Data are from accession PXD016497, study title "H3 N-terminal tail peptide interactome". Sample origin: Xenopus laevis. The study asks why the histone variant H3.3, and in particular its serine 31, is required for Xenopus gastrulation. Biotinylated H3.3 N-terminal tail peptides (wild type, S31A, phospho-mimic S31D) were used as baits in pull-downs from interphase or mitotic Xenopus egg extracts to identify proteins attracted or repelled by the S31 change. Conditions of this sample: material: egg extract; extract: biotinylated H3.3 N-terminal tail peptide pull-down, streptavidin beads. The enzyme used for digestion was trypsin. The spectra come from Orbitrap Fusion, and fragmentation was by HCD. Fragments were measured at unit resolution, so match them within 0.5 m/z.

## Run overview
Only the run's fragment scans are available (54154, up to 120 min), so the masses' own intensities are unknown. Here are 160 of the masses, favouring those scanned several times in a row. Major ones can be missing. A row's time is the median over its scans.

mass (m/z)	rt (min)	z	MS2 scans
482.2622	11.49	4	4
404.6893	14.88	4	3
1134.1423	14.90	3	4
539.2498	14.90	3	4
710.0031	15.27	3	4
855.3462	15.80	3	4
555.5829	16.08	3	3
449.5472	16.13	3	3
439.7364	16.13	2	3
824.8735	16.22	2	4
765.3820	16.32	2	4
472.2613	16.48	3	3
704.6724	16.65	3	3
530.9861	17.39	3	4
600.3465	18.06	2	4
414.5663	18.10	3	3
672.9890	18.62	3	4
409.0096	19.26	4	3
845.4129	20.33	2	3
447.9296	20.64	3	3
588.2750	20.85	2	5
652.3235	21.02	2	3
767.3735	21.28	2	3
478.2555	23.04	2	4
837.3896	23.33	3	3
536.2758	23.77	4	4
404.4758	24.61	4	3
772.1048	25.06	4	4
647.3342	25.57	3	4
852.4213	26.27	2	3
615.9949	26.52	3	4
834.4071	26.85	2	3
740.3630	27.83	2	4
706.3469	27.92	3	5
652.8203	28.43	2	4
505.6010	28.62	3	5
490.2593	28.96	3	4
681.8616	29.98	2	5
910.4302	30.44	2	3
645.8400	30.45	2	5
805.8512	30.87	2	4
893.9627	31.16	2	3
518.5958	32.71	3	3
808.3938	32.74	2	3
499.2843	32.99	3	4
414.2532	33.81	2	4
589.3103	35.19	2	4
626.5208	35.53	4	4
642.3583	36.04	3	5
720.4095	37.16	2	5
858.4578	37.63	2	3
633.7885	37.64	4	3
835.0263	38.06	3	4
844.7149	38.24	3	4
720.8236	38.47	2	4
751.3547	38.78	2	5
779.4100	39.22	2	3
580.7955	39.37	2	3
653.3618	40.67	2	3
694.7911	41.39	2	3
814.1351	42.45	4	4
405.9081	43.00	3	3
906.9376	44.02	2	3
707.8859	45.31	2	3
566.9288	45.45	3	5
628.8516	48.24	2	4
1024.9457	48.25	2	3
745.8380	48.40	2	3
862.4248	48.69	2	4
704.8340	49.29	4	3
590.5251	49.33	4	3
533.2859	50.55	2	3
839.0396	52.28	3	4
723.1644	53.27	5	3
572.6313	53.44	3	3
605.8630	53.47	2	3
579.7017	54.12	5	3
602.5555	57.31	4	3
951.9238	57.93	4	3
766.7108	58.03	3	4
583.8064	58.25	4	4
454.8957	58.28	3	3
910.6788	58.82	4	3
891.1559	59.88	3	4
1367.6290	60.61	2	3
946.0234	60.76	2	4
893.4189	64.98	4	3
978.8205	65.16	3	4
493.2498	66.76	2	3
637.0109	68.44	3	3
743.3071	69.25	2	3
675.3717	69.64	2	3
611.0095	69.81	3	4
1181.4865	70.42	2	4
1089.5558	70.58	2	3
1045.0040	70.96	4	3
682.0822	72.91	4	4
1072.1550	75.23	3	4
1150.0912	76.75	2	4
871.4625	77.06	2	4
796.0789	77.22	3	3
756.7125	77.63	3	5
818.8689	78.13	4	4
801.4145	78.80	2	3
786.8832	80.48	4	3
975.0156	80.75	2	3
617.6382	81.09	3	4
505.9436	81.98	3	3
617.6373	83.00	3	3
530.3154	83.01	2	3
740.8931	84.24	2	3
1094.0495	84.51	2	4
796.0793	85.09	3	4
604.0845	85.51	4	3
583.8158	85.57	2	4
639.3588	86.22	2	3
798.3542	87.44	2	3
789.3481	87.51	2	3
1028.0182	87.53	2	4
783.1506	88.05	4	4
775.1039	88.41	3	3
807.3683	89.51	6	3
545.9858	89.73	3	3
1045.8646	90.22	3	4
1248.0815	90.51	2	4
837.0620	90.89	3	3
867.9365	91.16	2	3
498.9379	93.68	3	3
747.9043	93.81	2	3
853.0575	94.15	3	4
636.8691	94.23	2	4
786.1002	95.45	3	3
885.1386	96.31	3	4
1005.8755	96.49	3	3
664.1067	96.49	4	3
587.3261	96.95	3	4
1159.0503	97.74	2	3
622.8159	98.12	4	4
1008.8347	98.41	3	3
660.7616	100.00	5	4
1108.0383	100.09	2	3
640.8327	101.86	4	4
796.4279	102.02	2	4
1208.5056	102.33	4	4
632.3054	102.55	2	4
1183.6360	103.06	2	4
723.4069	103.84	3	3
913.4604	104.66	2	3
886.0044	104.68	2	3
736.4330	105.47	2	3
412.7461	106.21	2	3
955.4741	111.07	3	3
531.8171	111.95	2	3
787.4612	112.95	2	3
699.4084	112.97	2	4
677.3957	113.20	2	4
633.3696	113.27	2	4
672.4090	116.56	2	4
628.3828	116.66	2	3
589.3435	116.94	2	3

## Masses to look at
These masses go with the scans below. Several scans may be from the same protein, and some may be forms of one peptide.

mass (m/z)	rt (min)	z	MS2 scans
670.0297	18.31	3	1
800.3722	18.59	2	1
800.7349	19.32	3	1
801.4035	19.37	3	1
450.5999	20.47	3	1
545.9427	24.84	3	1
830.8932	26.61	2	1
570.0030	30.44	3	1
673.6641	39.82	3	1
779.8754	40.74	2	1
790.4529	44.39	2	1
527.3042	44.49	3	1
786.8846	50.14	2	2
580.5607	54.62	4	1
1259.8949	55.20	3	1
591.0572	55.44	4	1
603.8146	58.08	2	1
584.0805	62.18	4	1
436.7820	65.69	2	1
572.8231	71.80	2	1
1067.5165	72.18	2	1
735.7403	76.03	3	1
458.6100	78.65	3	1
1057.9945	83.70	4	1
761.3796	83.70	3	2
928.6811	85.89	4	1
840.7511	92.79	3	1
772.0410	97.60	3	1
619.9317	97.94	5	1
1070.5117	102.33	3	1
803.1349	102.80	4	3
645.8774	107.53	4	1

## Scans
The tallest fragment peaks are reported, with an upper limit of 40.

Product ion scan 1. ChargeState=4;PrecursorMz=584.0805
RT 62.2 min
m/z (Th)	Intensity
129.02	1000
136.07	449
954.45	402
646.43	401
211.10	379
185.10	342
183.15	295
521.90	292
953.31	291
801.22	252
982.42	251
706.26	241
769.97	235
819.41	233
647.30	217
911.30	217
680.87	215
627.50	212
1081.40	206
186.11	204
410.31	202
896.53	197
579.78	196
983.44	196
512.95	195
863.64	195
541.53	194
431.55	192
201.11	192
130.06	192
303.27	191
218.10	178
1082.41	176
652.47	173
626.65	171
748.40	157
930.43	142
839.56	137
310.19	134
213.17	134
Sequence: KEGGLGQMKIPLVADVQHTIAK (secure)
Protein: thioredoxin-dependent peroxiredoxin (prdx1.S, Q6GQB3)
Peaks accounted for:
m/z 129.02: y1-H2O
m/z 646.43: y12++
m/z 521.90: b10++
m/z 801.22: b8
m/z 982.42: y9
m/z 706.26: b20+++
m/z 819.41: b16++
m/z 911.30: y8
m/z 1081.40: y10
m/z 896.53: y16++
m/z 579.78: precursor-H2O++++
m/z 983.44: y9 M+1
m/z 218.10: y2
m/z 1082.41: y10 M+1
m/z 626.65: b12++

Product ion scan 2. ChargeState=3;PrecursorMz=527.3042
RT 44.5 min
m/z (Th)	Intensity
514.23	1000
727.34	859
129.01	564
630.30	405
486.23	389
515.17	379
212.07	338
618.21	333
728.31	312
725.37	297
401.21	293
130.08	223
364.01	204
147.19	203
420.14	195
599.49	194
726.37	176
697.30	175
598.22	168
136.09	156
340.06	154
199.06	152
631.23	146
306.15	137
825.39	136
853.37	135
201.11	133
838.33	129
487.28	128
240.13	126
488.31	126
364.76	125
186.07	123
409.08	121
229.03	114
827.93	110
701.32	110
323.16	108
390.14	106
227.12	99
Sequence: RMIIPNQPPLTATK (secure)
Protein: LIM domain containing preferred translocation partner in lipoma L homeolog isoform X1 (lpp.L, A0A1L8GA84)
Peaks accounted for:
m/z 514.23: b4
m/z 727.34: y7
m/z 129.01: a1 or y1-H2O
m/z 630.30: y6
m/z 486.23: a4
m/z 515.17: b4 M+1
m/z 728.31: y7 M+1
m/z 725.37: b6
m/z 401.21: b3
m/z 364.01: y7++
m/z 420.14: y4
m/z 726.37: b6 M+1
m/z 697.30: a6
m/z 306.15: b5++
m/z 853.37: b7
m/z 201.11: b3++

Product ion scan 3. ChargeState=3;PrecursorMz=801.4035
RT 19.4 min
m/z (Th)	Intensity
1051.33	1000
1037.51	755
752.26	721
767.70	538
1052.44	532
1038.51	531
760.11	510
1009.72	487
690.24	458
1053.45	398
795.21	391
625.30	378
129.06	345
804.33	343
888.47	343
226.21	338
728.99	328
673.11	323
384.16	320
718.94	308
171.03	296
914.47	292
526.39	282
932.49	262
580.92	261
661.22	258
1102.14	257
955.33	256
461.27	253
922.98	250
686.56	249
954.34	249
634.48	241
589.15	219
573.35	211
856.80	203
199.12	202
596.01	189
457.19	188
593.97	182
Sequence: TPQGPGSNTGTLTHPSAGTPVTGHK picked at isotope +2 (probable)
Protein: LIM domain containing preferred translocation partner in lipoma L homeolog isoform X1 (lpp.L, A0A1L8GA84)
Peaks accounted for:
m/z 1051.33: y11
m/z 1037.51: y22++
m/z 752.26: y15++ or b24+++
m/z 767.70: b16++
m/z 1052.44: y11 M+1
m/z 625.30: b7
m/z 129.06: y1-H2O
m/z 888.47: y18++
m/z 673.11: y21+++
m/z 384.16: b4
m/z 171.03: a2 or y3++
m/z 526.39: y11++
m/z 922.98: y19-H2O++
m/z 954.34: y10
m/z 199.12: b2

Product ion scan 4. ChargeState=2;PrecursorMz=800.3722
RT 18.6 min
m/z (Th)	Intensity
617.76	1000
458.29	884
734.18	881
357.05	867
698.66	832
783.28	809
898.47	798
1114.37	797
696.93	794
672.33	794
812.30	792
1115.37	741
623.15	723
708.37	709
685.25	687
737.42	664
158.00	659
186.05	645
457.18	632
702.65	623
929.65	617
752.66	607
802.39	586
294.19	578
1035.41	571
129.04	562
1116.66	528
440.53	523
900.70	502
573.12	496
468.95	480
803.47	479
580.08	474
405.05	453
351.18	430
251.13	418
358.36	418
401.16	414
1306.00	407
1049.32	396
Sequence: NAGNESESGGAFKGFK (secure)
Protein: Nuclear pore complex protein Nup50 (XELAEV_18016672mg, A0A974D9M1)
Peaks accounted for:
m/z 357.05: b4
m/z 898.47: y9
m/z 1114.37: y11
m/z 685.25: b7-NH3
m/z 158.00: a2
m/z 186.05: b2
m/z 294.19: y2
m/z 129.04: y1-H2O
m/z 573.12: b6
m/z 351.18: y3

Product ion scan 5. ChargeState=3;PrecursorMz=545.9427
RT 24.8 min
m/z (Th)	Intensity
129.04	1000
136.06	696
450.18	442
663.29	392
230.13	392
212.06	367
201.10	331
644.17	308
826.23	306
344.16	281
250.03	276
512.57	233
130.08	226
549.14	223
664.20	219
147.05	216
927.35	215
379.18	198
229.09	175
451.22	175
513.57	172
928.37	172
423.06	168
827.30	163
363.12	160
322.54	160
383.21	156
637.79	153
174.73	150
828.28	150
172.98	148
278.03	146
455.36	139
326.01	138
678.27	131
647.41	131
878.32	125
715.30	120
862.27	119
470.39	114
Sequence: TKNPNGPTYNVSICK (secure)
Protein: Profilin (MGC64293, Q7ZY51)
Peaks accounted for:
m/z 129.04: y1-H2O
m/z 136.06: imm(Y)
m/z 450.18: y4
m/z 663.29: y6
m/z 230.13: b2
m/z 212.06: b2-H2O
m/z 826.23: y7
m/z 344.16: b3
m/z 250.03: y2
m/z 512.57: y9++ or y14+++
m/z 549.14: y5
m/z 664.20: y6 M+1
m/z 147.05: y1
m/z 927.35: y8
m/z 451.22: y4 M+1
m/z 827.30: y7 M+1
m/z 363.12: y3
m/z 637.79: b12++ or y12-H2O++
m/z 278.03: b5++
m/z 455.36: y8-H2O++

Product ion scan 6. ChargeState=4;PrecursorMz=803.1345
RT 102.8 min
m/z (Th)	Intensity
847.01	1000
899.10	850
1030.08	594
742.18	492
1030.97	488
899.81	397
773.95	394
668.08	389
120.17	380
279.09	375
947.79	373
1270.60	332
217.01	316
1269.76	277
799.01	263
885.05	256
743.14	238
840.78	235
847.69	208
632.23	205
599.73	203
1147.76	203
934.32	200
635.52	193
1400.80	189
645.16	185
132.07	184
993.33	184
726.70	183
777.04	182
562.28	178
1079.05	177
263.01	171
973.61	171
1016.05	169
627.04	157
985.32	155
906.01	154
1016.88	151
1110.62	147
Sequence: FDPFGPIGSGRPRPDPDHLPPPGYDDMFL (probable)
Protein: Proteasome inhibitor PI31 subunit (psmf1.L, Q5XGW2)
Peaks accounted for:
m/z 1030.08: b19++
m/z 120.17: imm(F)
m/z 279.09: y2
m/z 847.69: b16++
m/z 934.32: b26+++
m/z 1400.80: b26++
m/z 132.07: y1
m/z 263.01: b2
m/z 973.61: b18++

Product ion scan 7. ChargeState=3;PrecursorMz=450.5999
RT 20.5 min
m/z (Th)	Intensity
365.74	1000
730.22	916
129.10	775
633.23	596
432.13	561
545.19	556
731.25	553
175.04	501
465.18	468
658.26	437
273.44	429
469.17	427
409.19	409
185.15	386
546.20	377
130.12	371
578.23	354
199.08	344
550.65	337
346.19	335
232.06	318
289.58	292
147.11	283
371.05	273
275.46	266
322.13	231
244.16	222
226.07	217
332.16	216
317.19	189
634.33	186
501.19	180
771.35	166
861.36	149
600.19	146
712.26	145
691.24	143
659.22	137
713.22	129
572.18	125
Sequence: NGRHIILLAEGR picked at isotope +1 (secure)
Protein: Adenosylhomocysteinase A (ahcy-a, P51893) (or a close relative)
Peaks accounted for:
m/z 432.13: y4
m/z 545.19: y5
m/z 175.04: y1
m/z 465.18: b4
m/z 658.26: y6
m/z 578.23: b5
m/z 346.19: b6++
m/z 232.06: y2
m/z 289.58: b5++
m/z 771.35: y7
m/z 691.24: b6
m/z 659.22: y6 M+1

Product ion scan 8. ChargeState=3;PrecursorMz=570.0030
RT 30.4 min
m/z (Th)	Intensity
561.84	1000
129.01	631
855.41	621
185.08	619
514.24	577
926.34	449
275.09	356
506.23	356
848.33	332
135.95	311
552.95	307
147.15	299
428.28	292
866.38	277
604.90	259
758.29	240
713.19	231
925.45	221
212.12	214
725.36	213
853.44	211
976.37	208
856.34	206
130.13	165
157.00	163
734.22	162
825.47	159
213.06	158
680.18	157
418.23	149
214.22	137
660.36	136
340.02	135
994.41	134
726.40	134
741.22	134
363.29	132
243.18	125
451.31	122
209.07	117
Against scan 2, the neutral mass is about 128.10 Da heavier. Shared peaks include scan 2's b4, b6 and b7. Shifted by that mass, divided by the ion's charge: scan 2's y6 to 758.29 (y7 here), y7 to 855.41 (y8 here), y7++ to 428.28 (y8++ here).
Sequence: RMIIPNQPPLTATKK (probable)
Protein: LIM domain containing preferred translocation partner in lipoma L homeolog isoform X1 (lpp.L, A0A1L8GA84)
Peaks accounted for:
m/z 129.01: a1 or y1-H2O
m/z 855.41: y8
m/z 514.24: b4
m/z 275.09: y2
m/z 147.15: y1
m/z 428.28: y8++
m/z 758.29: y7
m/z 725.36: b6
m/z 853.44: b7
m/z 856.34: y8 M+1
m/z 418.23: b7-H2O++
m/z 363.29: b6++

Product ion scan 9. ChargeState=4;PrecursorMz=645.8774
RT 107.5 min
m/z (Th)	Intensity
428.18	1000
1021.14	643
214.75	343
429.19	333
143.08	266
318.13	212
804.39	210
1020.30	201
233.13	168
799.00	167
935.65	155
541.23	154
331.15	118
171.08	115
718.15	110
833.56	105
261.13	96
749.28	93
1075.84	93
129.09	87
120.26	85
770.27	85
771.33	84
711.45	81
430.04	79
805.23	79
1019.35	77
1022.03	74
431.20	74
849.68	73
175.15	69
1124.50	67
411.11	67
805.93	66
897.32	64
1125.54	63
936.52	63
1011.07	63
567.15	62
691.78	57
Sequence: GLFIIDEKGILRQITINDLPVGR (secure)
Protein: thioredoxin-dependent peroxiredoxin (prdx1.S, Q6GQB3)
Peaks accounted for:
m/z 428.18: y4
m/z 214.75: y4++
m/z 429.19: y4 M+1
m/z 143.08: a2
m/z 318.13: b3
m/z 804.39: y14++ or y21+++
m/z 1020.30: b18++
m/z 799.00: b14++
m/z 541.23: y5
m/z 331.15: y3
m/z 171.08: b2
m/z 1075.84: y19++
m/z 770.27: y7
m/z 1019.35: y18++
m/z 431.20: b4
m/z 849.68: b15++
m/z 175.15: y1
m/z 411.11: y4-NH3
m/z 691.78: y12++

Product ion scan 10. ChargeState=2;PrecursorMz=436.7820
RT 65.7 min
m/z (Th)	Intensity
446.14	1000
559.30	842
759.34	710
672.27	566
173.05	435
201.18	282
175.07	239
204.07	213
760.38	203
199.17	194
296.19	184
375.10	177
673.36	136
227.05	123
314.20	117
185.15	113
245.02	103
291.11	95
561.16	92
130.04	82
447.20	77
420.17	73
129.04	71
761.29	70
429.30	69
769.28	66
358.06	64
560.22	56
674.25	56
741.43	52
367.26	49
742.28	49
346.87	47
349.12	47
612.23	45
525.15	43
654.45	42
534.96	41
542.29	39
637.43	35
Sequence: LSLLALSR (secure)
Protein: DnaJ homolog subfamily C member 13 isoform X1 (dnajc13.S, A0A8J0VMZ4)
Peaks accounted for:
m/z 446.14: y4
m/z 559.30: y5
m/z 759.34: y7
m/z 672.27: y6
m/z 173.05: a2
m/z 201.18: b2
m/z 175.07: y1
m/z 760.38: y7 M+1
m/z 296.19: b3-H2O
m/z 375.10: y3
m/z 673.36: y6 M+1
m/z 314.20: b3
m/z 245.02: y2-NH3
m/z 447.20: y4 M+1
m/z 429.30: y4-NH3
m/z 358.06: y3-NH3
m/z 560.22: y5 M+1
m/z 741.43: y7-H2O
m/z 654.45: y6-H2O
m/z 542.29: y5-NH3

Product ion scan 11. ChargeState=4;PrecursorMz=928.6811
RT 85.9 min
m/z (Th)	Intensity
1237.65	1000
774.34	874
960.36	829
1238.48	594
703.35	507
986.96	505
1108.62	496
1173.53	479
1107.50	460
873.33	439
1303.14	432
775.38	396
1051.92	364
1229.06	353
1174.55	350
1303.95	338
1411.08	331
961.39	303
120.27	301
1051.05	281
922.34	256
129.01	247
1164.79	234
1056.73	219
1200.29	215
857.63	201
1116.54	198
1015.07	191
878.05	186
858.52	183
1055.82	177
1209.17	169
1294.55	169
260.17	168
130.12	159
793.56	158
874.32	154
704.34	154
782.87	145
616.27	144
Sequence: IADKELTDRNWDQEEEEEDAGMFSVASQEVLK (secure)
Protein: Nuclear pore complex protein Nup50 (XELAEV_18016672mg, A0A974D9M1)
Peaks accounted for:
m/z 1237.65: b21++
m/z 774.34: y7
m/z 960.36: y9
m/z 703.35: y6
m/z 986.96: b16++
m/z 1173.53: b19++
m/z 1107.50: y10
m/z 873.33: y8
m/z 1303.14: b22++
m/z 775.38: y7 M+1
m/z 1051.92: b17++
m/z 1411.08: b24-H2O++
m/z 961.39: y9 M+1
m/z 120.27: imm(F)
m/z 922.34: b15++
m/z 129.01: y1-H2O
m/z 1164.79: b19-H2O++ or b19-NH3++
m/z 1200.29: y31+++ or b20-H2O++
m/z 857.63: b14++
m/z 1015.07: y26+++
m/z 1209.17: b20++
m/z 260.17: y2
m/z 793.56: b13++
m/z 874.32: y8 M+1
m/z 704.34: y6 M+1
m/z 782.87: b19+++
m/z 616.27: y5

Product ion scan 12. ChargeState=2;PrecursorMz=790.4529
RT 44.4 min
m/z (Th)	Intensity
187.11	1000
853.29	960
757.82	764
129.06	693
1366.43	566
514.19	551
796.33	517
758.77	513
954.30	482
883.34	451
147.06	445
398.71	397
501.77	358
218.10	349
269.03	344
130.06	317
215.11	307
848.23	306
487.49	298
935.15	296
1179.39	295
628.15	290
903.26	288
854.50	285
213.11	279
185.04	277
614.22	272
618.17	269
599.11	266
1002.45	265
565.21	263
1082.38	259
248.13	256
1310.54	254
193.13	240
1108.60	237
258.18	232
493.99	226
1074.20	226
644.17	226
Against scan 8, the neutral mass is about 128.10 Da lighter. Recurring here: scan 8's b4, b7 and y1.
Sequence: RMIIPNQPPLTATK (probable)
Protein: LIM domain containing preferred translocation partner in lipoma L homeolog isoform X1 (lpp.L, A0A1L8GA84)
Peaks accounted for:
m/z 853.29: b7
m/z 129.06: a1
m/z 514.19: b4
m/z 147.06: y1
m/z 1179.39: y11
m/z 248.13: y2

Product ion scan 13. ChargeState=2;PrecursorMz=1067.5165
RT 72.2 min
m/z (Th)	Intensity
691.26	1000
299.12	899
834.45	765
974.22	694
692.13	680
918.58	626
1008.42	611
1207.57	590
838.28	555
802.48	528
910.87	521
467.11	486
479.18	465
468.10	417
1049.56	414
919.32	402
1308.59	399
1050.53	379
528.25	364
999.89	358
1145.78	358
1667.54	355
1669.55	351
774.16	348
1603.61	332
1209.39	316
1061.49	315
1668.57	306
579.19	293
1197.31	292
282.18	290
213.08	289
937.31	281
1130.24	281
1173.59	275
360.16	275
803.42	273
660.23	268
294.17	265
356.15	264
Sequence: IGQPAPDFTAQAVM[Oxidation]PDGQFK (secure)
Protein: thioredoxin-dependent peroxiredoxin (prdx1.S, Q6GQB3)
Peaks accounted for:
m/z 691.26: y6
m/z 299.12: b3
m/z 834.45: y15++
m/z 918.58: y17++
m/z 1008.42: y9
m/z 1207.57: y11
m/z 838.28: y7
m/z 467.11: b5
m/z 479.18: y4
m/z 919.32: y8-H2O
m/z 1308.59: y12
m/z 1667.54: y15
m/z 1668.57: y15 M+1
m/z 282.18: b3-NH3
m/z 937.31: y8
m/z 294.17: y2

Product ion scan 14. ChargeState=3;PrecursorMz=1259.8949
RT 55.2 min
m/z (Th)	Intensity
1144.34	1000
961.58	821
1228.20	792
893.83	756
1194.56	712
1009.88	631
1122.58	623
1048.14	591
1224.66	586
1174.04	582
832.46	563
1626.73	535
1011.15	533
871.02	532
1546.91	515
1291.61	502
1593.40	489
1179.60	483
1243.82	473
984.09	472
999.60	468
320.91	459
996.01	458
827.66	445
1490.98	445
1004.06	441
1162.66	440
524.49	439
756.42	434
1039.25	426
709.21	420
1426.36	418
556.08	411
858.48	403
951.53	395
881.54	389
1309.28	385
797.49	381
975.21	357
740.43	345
Sequence: no confident match

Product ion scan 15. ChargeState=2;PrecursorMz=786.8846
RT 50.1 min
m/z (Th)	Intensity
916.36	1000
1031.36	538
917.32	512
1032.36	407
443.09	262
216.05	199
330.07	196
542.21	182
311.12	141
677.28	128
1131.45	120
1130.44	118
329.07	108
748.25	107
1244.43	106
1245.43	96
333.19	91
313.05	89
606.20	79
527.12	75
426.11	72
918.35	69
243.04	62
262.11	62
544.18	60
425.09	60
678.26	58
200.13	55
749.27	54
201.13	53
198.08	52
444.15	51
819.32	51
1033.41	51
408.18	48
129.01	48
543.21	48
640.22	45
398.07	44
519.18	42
Sequence: [Acetyl]-ASQNVDPAAASSVASR (secure)
Protein: Ubiquitin-conjugating enzyme E2 C (ube2c, P56616)
Peaks accounted for:
m/z 916.36: y10
m/z 1031.36: y11
m/z 917.32: y10 M+1
m/z 1032.36: y11 M+1
m/z 443.09: b4
m/z 542.21: b5
m/z 311.12: b3-H2O
m/z 677.28: y7
m/z 1130.44: y12
m/z 329.07: b3
m/z 748.25: y8
m/z 1244.43: y13
m/z 1245.43: y13 M+1
m/z 333.19: y3
m/z 606.20: y6
m/z 426.11: b4-NH3
m/z 262.11: y2
m/z 425.09: b4-H2O
m/z 678.26: y7 M+1
m/z 749.27: y8 M+1
m/z 444.15: b4 M+1
m/z 819.32: y9
m/z 543.21: b5 M+1
m/z 640.22: b6-NH3
m/z 519.18: y5

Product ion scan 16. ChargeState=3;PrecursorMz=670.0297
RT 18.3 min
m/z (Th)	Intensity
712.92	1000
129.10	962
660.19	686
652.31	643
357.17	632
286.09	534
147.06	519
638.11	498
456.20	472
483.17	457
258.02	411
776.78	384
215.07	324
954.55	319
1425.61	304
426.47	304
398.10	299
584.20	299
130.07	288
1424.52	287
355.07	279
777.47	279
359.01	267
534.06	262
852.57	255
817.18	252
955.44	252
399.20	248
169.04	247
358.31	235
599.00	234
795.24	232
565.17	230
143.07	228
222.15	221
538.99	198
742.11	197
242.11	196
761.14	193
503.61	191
Sequence: VDAAVKPGSSDEGPNKPLVK (secure)
Protein: Trans-Golgi network integral membrane protein 1 (LOC108711586, A0A1L8H1U7)
Peaks accounted for:
m/z 712.92: y14++ or b15++
m/z 129.10: y1-H2O
m/z 357.17: b4
m/z 286.09: b3
m/z 147.06: y1
m/z 456.20: y4 or b5
m/z 258.02: a3
m/z 776.78: b16++ or y15++
m/z 215.07: b2
m/z 398.10: y7++
m/z 584.20: b6 or y5
m/z 1424.52: b15 or y14
m/z 359.01: y3
m/z 852.57: y8
m/z 795.24: y7

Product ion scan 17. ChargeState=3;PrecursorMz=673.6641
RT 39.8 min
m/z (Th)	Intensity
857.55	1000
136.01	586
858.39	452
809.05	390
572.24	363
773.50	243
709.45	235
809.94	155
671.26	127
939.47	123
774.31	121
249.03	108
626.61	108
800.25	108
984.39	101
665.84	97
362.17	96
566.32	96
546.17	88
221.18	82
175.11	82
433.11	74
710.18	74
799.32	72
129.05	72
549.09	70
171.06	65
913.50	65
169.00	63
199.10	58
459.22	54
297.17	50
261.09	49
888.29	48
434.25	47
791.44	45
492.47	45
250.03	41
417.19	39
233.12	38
Sequence: AAYPAQSSSLRPEDELER (secure)
Protein: LIM domain containing preferred translocation partner in lipoma L homeolog isoform X1 (lpp.L, A0A1L8GA84)
Peaks accounted for:
m/z 857.55: y15++
m/z 136.01: imm(Y)
m/z 809.05: y14++
m/z 572.24: y15+++
m/z 773.50: y13++
m/z 709.45: y12++
m/z 626.61: y16+++
m/z 800.25: y14-H2O++ or y14-NH3++
m/z 665.84: y11++
m/z 546.17: y4
m/z 175.11: y1
m/z 417.19: y3

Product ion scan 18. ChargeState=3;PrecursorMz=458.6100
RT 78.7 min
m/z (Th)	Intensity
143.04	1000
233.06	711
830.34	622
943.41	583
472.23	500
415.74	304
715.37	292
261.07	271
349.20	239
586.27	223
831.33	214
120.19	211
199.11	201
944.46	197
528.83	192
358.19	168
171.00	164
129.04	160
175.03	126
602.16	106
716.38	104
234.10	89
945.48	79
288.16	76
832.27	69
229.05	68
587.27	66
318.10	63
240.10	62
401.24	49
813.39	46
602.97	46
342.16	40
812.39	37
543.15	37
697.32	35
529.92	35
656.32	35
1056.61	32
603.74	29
Against scan 9, this peptide measures about 1206.67 Da lighter. Recurring here: that scan's b2, b3 and y1. Shifted by that mass, divided by the ion's charge: scan 9's y18++ to 415.74 (y7++ here), y19++ to 472.23 (y8++ here).
Sequence: GLFIIDEKGILR (secure)
Protein: thioredoxin-dependent peroxiredoxin (prdx1.S, Q6GQB3)
Peaks accounted for:
m/z 143.04: a2
m/z 830.34: y7
m/z 943.41: y8
m/z 472.23: y8++
m/z 415.74: y7++
m/z 715.37: y6
m/z 349.20: y6-H2O++
m/z 586.27: y5
m/z 831.33: y7 M+1
m/z 944.46: y8 M+1
m/z 528.83: y9++
m/z 358.19: y6++
m/z 171.00: b2
m/z 175.03: y1
m/z 602.16: y10++
m/z 716.38: y6 M+1
m/z 288.16: y2
m/z 587.27: y5 M+1
m/z 318.10: b3
m/z 401.24: y3
m/z 813.39: y7-NH3
m/z 812.39: y7-H2O
m/z 697.32: y6-H2O
m/z 1056.61: y9

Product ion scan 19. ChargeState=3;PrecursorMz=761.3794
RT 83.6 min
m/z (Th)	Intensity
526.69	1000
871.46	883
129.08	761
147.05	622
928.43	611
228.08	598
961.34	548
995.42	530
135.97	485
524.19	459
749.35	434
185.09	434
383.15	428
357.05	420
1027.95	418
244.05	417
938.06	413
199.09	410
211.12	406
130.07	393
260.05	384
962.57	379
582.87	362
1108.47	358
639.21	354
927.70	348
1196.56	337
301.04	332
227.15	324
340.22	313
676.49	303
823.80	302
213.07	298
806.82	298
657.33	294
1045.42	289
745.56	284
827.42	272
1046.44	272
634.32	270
Sequence: LNEAIEDCTNAIKLDDTYIK (secure)
Protein: DnaJ homolog subfamily C member 7 (dnajc7.L, A0A1L8ERN9)
Peaks accounted for:
m/z 871.46: y15++
m/z 129.08: y1-H2O
m/z 147.05: y1
m/z 928.43: y16++
m/z 228.08: b2
m/z 995.42: y8
m/z 135.97: imm(Y)
m/z 524.19: y4
m/z 749.35: y13++
m/z 357.05: b3
m/z 1027.95: y18++
m/z 260.05: y2
m/z 1108.47: y9
m/z 639.21: y5
m/z 806.82: y14++

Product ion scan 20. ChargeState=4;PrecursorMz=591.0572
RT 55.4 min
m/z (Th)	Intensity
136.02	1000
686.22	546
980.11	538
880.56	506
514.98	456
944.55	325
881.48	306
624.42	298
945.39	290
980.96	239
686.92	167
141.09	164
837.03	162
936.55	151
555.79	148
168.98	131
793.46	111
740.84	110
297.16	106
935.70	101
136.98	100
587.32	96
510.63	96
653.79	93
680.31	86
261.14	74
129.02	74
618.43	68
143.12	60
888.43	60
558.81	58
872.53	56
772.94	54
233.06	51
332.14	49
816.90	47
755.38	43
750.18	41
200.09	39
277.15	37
Relative to scan 17, this peptide measures about 342.23 Da heavier. Shifted by that mass, divided by the ion's charge: that scan's y4 to 888.43 (y7 here), y11++ to 837.03 (y14++ here), y12++ to 880.56 (y15++ here), y13++ to 944.55 (y16++ here), y14++ to 980.11 (y17++ here).
Sequence: AAYPAQSSSLRPEDELERLTK (secure)
Protein: LIM domain containing preferred translocation partner in lipoma L homeolog isoform X1 (lpp.L, A0A1L8GA84)
Peaks accounted for:
m/z 136.02: imm(Y)
m/z 686.22: y18+++
m/z 980.11: y17++
m/z 880.56: y15++
m/z 944.55: y16++
m/z 837.03: y14++
m/z 740.84: y12-H2O++ or y19+++
m/z 935.70: y16-H2O++
m/z 653.79: y17+++
m/z 680.31: b13++ or y18-H2O+++
m/z 129.02: y1-H2O
m/z 143.12: b2
m/z 888.43: y7
m/z 750.18: y12++

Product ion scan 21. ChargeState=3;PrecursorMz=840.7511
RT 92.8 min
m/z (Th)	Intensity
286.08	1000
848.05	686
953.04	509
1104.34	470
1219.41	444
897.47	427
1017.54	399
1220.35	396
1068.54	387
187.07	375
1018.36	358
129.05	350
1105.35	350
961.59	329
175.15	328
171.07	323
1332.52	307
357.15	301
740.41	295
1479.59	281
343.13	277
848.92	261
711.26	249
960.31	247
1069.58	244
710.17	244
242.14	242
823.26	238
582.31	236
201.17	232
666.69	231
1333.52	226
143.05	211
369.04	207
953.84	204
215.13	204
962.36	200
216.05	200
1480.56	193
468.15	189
Sequence: VADVTLQVSQFIDSGHLQEYDR (secure)
Protein: Proteasome inhibitor PI31 subunit (psmf1.L, Q5XGW2)
Peaks accounted for:
m/z 286.08: b3
m/z 848.05: y14++
m/z 1104.34: y9
m/z 1219.41: y10
m/z 897.47: y15++
m/z 1017.54: y8
m/z 1220.35: y10 M+1
m/z 1068.54: y18++
m/z 1105.35: y9 M+1
m/z 961.59: y16++
m/z 175.15: y1
m/z 171.07: b2
m/z 1332.52: y11
m/z 357.15: a4
m/z 740.41: y12++
m/z 1479.59: y12
m/z 960.31: y7
m/z 710.17: y5
m/z 823.26: y6
m/z 582.31: y4
m/z 666.69: y11++
m/z 1333.52: y11 M+1
m/z 143.05: a2
m/z 1480.56: y12 M+1
m/z 468.15: b5-H2O

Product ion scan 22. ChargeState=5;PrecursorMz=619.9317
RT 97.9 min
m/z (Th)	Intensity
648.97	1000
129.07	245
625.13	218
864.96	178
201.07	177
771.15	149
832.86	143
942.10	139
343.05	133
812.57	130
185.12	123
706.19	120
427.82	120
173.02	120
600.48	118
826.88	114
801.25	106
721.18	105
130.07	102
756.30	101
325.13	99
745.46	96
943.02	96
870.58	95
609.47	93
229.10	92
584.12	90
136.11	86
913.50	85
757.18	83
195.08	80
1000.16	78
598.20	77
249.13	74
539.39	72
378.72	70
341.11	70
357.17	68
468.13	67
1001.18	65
Sequence: DGKPLNMILDDGGDLTNLVHSKYPQLLK picked at isotope +1 (probable)
Protein: Adenosylhomocysteinase A (ahcy-a, P51893)
Peaks accounted for:
m/z 129.07: y1-H2O
m/z 625.13: b6
m/z 771.15: y13++
m/z 942.10: b18++ or y17++
m/z 173.02: b2
m/z 721.18: b14++
m/z 756.30: b7
m/z 609.47: y16+++
m/z 136.11: imm(Y)
m/z 913.50: y16++
m/z 598.20: y5
m/z 378.72: b7++

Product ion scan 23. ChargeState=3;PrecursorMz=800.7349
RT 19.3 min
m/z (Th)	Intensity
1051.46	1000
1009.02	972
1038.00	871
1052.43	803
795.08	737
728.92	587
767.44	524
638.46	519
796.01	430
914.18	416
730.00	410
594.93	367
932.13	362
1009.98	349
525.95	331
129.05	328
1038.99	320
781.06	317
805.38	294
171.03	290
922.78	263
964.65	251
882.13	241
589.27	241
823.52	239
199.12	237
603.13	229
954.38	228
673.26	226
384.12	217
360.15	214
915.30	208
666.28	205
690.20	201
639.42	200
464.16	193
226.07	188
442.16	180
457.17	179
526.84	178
Sequence: TPQGPGSNTGTLTHPSAGTPVTGHK (secure)
Protein: LIM domain containing preferred translocation partner in lipoma L homeolog isoform X1 (lpp.L, A0A1L8GA84)
Peaks accounted for:
m/z 1051.46: y11
m/z 1009.02: y21++
m/z 1038.00: y22++
m/z 1052.43: y11 M+1
m/z 795.08: precursor-H2O+++
m/z 767.44: b16++
m/z 638.46: y6
m/z 594.93: y12++
m/z 932.13: y19++
m/z 129.05: y1-H2O
m/z 781.06: y16++
m/z 171.03: a2 or y3++
m/z 882.13: b19++
m/z 199.12: b2
m/z 954.38: y10
m/z 673.26: y21+++
m/z 384.12: b4
m/z 666.28: b14-H2O++
m/z 639.42: y6 M+1
m/z 464.16: b5-NH3
m/z 442.16: y4

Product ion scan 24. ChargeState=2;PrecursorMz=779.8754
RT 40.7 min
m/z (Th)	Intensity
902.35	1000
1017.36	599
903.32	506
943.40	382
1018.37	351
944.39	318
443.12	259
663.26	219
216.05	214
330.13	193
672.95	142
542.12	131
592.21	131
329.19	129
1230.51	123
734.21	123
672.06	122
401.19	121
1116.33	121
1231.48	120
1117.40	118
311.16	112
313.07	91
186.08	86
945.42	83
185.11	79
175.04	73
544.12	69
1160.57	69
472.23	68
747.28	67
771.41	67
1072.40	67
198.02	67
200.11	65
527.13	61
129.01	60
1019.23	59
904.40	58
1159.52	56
Sequence: [Acetyl]-ASQNVDPAAASSATAR (secure)
Protein: a variant or close relative of Ubiquitin-conjugating enzyme E2 C (ube2c, P56616)
Peaks accounted for:
m/z 902.35: y10
m/z 1017.36: y11
m/z 903.32: y10 M+1
m/z 1018.37: y11 M+1
m/z 443.12: b4
m/z 663.26: y7
m/z 330.13: y3-NH3
m/z 542.12: b5
m/z 592.21: y6
m/z 329.19: b3 or y3-H2O
m/z 1230.51: y13
m/z 734.21: y8
m/z 401.19: y4-NH3
m/z 1116.33: y12
m/z 1231.48: y13 M+1
m/z 311.16: b3-H2O
m/z 175.04: y1

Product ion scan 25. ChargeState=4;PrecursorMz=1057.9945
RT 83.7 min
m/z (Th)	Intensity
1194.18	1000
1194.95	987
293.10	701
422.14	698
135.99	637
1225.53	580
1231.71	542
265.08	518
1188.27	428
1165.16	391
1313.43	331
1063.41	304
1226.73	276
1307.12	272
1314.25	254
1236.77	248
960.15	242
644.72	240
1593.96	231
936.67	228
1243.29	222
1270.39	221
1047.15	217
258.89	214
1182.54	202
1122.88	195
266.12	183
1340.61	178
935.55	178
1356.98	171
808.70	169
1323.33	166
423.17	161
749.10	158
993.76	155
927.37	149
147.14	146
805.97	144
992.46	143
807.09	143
Sequence: YEEVEPVAQHTGNMSDIDNETQQQFLGYINKDTSSLK (probable)
Protein: Tudor domain-containing 6-like isoform X1 (tdrd6.L, A0A8J0VDF8)
Peaks accounted for:
m/z 1194.18: y32+++ or b31+++
m/z 293.10: b2
m/z 422.14: b3
m/z 135.99: imm(Y)
m/z 1225.53: y11
m/z 265.08: a2
m/z 1165.16: y20++
m/z 1226.73: y11 M+1
m/z 1307.12: y35-H2O+++
m/z 1270.39: y22-H2O++ or y34+++
m/z 1182.54: b10
m/z 1340.61: b12
m/z 935.55: y16++
m/z 423.17: b3 M+1
m/z 147.14: y1

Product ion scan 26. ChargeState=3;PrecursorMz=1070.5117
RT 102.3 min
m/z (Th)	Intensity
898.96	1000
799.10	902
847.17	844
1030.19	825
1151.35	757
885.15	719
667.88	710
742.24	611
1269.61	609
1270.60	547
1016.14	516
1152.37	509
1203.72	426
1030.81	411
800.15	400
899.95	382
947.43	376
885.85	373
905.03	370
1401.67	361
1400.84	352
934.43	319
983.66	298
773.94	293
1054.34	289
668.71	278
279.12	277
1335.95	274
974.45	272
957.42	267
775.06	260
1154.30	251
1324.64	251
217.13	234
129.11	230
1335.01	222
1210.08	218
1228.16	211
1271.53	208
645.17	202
The same neutral mass as scan 6, at another charge and at about the same time. The peaks in common include scan 6's b19++, b26++, b26+++ and y2.
Sequence: FDPFGPIGSGRPRPDPDHLPPPGYDDMFL (probable)
Protein: Proteasome inhibitor PI31 subunit (psmf1.L, Q5XGW2)
Peaks accounted for:
m/z 799.10: b15++
m/z 847.17: b16++
m/z 1030.19: b19++
m/z 1151.35: y10
m/z 1152.37: y10 M+1
m/z 1203.72: b23++
m/z 905.03: b17++
m/z 1401.67: y12
m/z 1400.84: b26++
m/z 934.43: b26+++
m/z 1054.34: y9
m/z 279.12: y2
m/z 957.42: y8 or b10-H2O

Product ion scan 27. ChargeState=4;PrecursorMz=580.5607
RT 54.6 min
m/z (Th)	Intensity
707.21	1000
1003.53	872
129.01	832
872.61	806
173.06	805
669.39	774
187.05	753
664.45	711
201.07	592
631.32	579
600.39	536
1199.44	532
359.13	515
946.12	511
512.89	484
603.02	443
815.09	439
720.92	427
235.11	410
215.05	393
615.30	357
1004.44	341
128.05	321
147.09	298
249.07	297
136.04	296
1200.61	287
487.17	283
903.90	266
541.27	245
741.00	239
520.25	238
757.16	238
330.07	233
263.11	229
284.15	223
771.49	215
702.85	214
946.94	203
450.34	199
Sequence: VTLDFDSTLKGPETTVQKPSR (secure)
Protein: LOW QUALITY PROTEIN: E3 SUMO-protein ligase RanBP2 (ranbp2.S, A0A8J0UNV9)
Peaks accounted for:
m/z 707.21: y19+++
m/z 1003.53: y18++
m/z 872.61: y16++
m/z 173.06: a2
m/z 669.39: y18+++
m/z 664.45: y12++
m/z 201.07: b2
m/z 631.32: y17+++
m/z 600.39: y11++
m/z 1199.44: y11
m/z 359.13: y3
m/z 946.12: y17++
m/z 815.09: y15++
m/z 720.92: y13++
m/z 615.30: y5
m/z 1200.61: y11 M+1
m/z 487.17: y4
m/z 741.00: y20+++
m/z 771.49: y14++
m/z 702.85: b13++

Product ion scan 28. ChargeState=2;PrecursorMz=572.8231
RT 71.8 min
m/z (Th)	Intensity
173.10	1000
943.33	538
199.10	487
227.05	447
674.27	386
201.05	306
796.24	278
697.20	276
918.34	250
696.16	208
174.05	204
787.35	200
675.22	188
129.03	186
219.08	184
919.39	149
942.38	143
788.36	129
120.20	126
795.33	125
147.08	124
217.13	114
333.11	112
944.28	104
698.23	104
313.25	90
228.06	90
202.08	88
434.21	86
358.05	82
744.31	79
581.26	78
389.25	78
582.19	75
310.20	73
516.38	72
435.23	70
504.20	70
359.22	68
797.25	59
Sequence: LLMLGLDNAGK (secure)
Protein: ADP-ribosylation factor-like protein 2 (arl2.L, Q5HZL3)
Peaks accounted for:
m/z 199.10: a2
m/z 227.05: b2
m/z 674.27: y7
m/z 918.34: y9
m/z 787.35: y8
m/z 675.22: y7 M+1
m/z 129.03: y1-H2O
m/z 919.39: y9 M+1
m/z 788.36: y8 M+1
m/z 147.08: y1
m/z 358.05: b3
m/z 389.25: y4
m/z 516.38: y10++
m/z 504.20: y5

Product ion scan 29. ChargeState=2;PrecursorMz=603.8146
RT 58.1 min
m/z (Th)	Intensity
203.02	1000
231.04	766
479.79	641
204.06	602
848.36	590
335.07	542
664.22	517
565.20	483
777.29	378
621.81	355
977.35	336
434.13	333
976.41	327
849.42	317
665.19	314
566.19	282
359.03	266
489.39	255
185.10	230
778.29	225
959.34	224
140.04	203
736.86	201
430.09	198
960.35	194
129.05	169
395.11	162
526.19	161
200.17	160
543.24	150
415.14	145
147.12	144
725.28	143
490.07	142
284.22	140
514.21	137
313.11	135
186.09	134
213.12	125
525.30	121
Sequence: TEQALVMVMGK (secure)
Protein: Profilin (MGC64293, Q7ZY51)
Peaks accounted for:
m/z 203.02: a2
m/z 231.04: b2
m/z 204.06: y2
m/z 848.36: y8
m/z 335.07: y3
m/z 664.22: y6
m/z 565.20: y5
m/z 777.29: y7
m/z 434.13: y4
m/z 976.41: y9
m/z 849.42: y8 M+1
m/z 359.03: b3
m/z 778.29: y7 M+1
m/z 959.34: y9-NH3
m/z 430.09: b4
m/z 129.05: y1-H2O
m/z 526.19: b5-NH3
m/z 543.24: b5
m/z 147.12: y1
m/z 213.12: b2-H2O

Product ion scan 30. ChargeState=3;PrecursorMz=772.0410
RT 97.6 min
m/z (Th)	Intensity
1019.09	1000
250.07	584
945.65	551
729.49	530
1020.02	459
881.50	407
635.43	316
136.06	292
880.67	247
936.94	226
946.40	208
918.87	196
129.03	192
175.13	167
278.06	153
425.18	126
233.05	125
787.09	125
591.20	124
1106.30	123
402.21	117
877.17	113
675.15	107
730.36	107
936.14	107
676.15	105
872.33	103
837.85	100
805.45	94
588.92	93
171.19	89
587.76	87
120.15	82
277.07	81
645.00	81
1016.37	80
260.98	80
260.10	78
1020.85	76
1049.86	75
Sequence: NYFESTDGLIWVVDSADRAR (secure)
Protein: ADP-ribosylation factor-like protein 2 (arl2.L, Q5HZL3)
Peaks accounted for:
m/z 1019.09: y18++
m/z 250.07: a2
m/z 945.65: y17++
m/z 729.49: y13++
m/z 635.43: y11-H2O++
m/z 136.06: imm(Y)
m/z 936.94: y17-NH3++ or y17-H2O++
m/z 175.13: y1
m/z 278.06: b2
m/z 425.18: b3
m/z 787.09: y14++
m/z 402.21: y3
m/z 837.85: y15++
m/z 587.76: y10++ or y16+++
m/z 120.15: imm(F)
m/z 260.98: b2-NH3
m/z 260.10: b2-H2O

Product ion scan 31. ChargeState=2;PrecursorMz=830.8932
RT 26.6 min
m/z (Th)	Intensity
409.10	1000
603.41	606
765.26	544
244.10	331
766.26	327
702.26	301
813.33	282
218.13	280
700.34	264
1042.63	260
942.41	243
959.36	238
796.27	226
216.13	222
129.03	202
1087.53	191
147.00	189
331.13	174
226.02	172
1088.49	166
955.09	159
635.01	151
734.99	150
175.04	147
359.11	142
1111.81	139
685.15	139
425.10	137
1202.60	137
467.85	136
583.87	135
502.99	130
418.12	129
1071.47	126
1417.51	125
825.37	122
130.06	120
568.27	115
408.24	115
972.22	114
Sequence: NEDTNQQEVANSLAK (secure)
Protein: DnaJ homolog subfamily C member 13 isoform X1 (dnajc13.S, A0A8J0VMZ4)
Peaks accounted for:
m/z 603.41: y6
m/z 244.10: b2
m/z 702.26: b6
m/z 813.33: b7-NH3
m/z 218.13: y2
m/z 700.34: y13-H2O++
m/z 942.41: b8-NH3 or y9-NH3
m/z 959.36: b8
m/z 216.13: a2
m/z 129.03: y1-H2O
m/z 1087.53: y10
m/z 147.00: y1
m/z 331.13: a3 or y3
m/z 226.02: b2-H2O
m/z 1088.49: y10 M+1
m/z 359.11: b3
m/z 685.15: b6-NH3
m/z 418.12: y4

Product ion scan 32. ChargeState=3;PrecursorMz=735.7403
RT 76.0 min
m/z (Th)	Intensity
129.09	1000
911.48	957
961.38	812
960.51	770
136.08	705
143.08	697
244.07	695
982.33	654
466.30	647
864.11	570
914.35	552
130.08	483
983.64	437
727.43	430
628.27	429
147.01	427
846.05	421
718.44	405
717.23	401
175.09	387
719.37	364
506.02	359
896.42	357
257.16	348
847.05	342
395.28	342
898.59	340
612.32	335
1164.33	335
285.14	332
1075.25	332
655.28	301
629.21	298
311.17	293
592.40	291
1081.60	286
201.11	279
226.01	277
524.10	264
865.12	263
Against scan 1, this peptide measures about 128.09 Da lighter. Recurring here: scan 1's y8, y9, y10 and y16++.
Sequence: EGGLGQMKIPLVADVQHTIAK (probable)
Protein: thioredoxin-dependent peroxiredoxin (prdx1.S, Q6GQB3)
Peaks accounted for:
m/z 129.09: y1-H2O
m/z 911.48: y8
m/z 244.07: b3
m/z 982.33: y9
m/z 914.35: b9
m/z 147.01: y1
m/z 896.42: y16++
m/z 612.32: b12++
m/z 285.14: y5++
m/z 1081.60: y10
m/z 201.11: y2-NH3
m/z 226.01: b3-H2O
m/z 524.10: b6-H2O

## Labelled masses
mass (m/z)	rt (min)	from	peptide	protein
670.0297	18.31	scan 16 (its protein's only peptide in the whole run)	VDAAVKPGSSDEGPNKPLVK	Trans-Golgi network integral membrane protein 1 (A0A1L8H1U7) (rests on one peptide)
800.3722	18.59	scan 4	NAGNESESGGAFKGFK	Nuclear pore complex protein Nup50 (A0A974D9M1)
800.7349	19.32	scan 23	TPQGPGSNTGTLTHPSAGTPVTGHK	lpp.L
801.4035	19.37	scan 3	TPQGPGSNTGTLTHPSAGTPVTGHK picked at isotope +2	lpp.L
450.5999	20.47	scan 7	NGRHIILLAEGR picked at isotope +1	ahcy-a (or a close relative)
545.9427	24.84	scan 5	TKNPNGPTYNVSICK	Profilin (Q7ZY51)
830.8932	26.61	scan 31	NEDTNQQEVANSLAK	dnajc13.S
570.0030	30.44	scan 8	RMIIPNQPPLTATKK	lpp.L
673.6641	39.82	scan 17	AAYPAQSSSLRPEDELER	lpp.L
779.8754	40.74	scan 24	[Acetyl]-ASQNVDPAAASSATAR	a variant or close relative of ube2c
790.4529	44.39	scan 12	RMIIPNQPPLTATK	lpp.L
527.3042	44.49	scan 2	RMIIPNQPPLTATK	lpp.L
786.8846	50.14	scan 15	[Acetyl]-ASQNVDPAAASSVASR	ube2c
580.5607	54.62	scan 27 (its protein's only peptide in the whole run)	VTLDFDSTLKGPETTVQKPSR	ranbp2.S (rests on one peptide)
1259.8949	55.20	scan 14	unknown	-
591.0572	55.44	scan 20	AAYPAQSSSLRPEDELERLTK	lpp.L
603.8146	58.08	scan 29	TEQALVMVMGK	Profilin (Q7ZY51)
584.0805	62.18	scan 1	KEGGLGQMKIPLVADVQHTIAK	prdx1.S
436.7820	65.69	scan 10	LSLLALSR	dnajc13.S
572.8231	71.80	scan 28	LLMLGLDNAGK	arl2.L
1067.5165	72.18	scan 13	IGQPAPDFTAQAVM[Oxidation]PDGQFK	prdx1.S
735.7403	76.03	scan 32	EGGLGQMKIPLVADVQHTIAK	prdx1.S
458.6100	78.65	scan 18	GLFIIDEKGILR	prdx1.S
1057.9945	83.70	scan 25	YEEVEPVAQHTGNMSDIDNETQQQFLGYINKDTSSLK	tdrd6.L
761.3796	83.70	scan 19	LNEAIEDCTNAIKLDDTYIK	dnajc7.L
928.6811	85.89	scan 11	IADKELTDRNWDQEEEEEDAGMFSVASQEVLK	Nuclear pore complex protein Nup50 (A0A974D9M1)
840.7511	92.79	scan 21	VADVTLQVSQFIDSGHLQEYDR	psmf1.L
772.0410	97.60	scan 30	NYFESTDGLIWVVDSADRAR	arl2.L
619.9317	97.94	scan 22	DGKPLNMILDDGGDLTNLVHSKYPQLLK picked at isotope +1	ahcy-a
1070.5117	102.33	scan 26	FDPFGPIGSGRPRPDPDHLPPPGYDDMFL	psmf1.L
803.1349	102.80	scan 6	FDPFGPIGSGRPRPDPDHLPPPGYDDMFL	psmf1.L
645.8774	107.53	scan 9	GLFIIDEKGILRQITINDLPVGR	prdx1.S

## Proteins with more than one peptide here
- Scans 1, 9, 13, 18 and 32: 5 peptides of thioredoxin-dependent peroxiredoxin (prdx1.S, Q6GQB3). These scans cover residues 8-27, 93-114 and 129-151 of its 199 residues.
- Scans 2, 3, 8, 12, 17, 20 and 23: 5 peptides of LIM domain containing preferred translocation partner in lipoma L homeolog isoform X1 (lpp.L, A0A1L8GA84). These scans cover residues 144-183 and 394-414 of its 628 residues.
- Scans 4 and 11: 2 peptides of Nuclear pore complex protein Nup50 (XELAEV_18016672mg, A0A974D9M1). These scans cover residues 5-36 and 47-62 of its 440 residues.
- Scans 5 and 29: 2 peptides of Profilin (MGC64293, Q7ZY51). These scans cover residues 109-134 of its 158 residues.
- Scans 6, 21 and 26: 2 peptides of Proteasome inhibitor PI31 subunit (psmf1.L, Q5XGW2). These scans cover residues 101-122 and 235-263 of its 263 residues.
- Scans 7 and 22: 2 peptides of Adenosylhomocysteinase A (ahcy-a, P51893). These scans cover residues 122-149 and 333-344 of its 433 residues. 1 of the peptides could also come from a close relative.
- Scans 10 and 31: 2 peptides of DnaJ homolog subfamily C member 13 isoform X1 (dnajc13.S, A0A8J0VMZ4). These scans cover residues 1570-1592 of its 2244 residues.
- Scans 15 and 24: 2 peptides of Ubiquitin-conjugating enzyme E2 C (ube2c, P56616) or of its close relatives.
- Scans 28 and 30: 2 peptides of ADP-ribosylation factor-like protein 2 (arl2.L, Q5HZL3). These scans cover residues 19-29 and 79-98 of its 184 residues.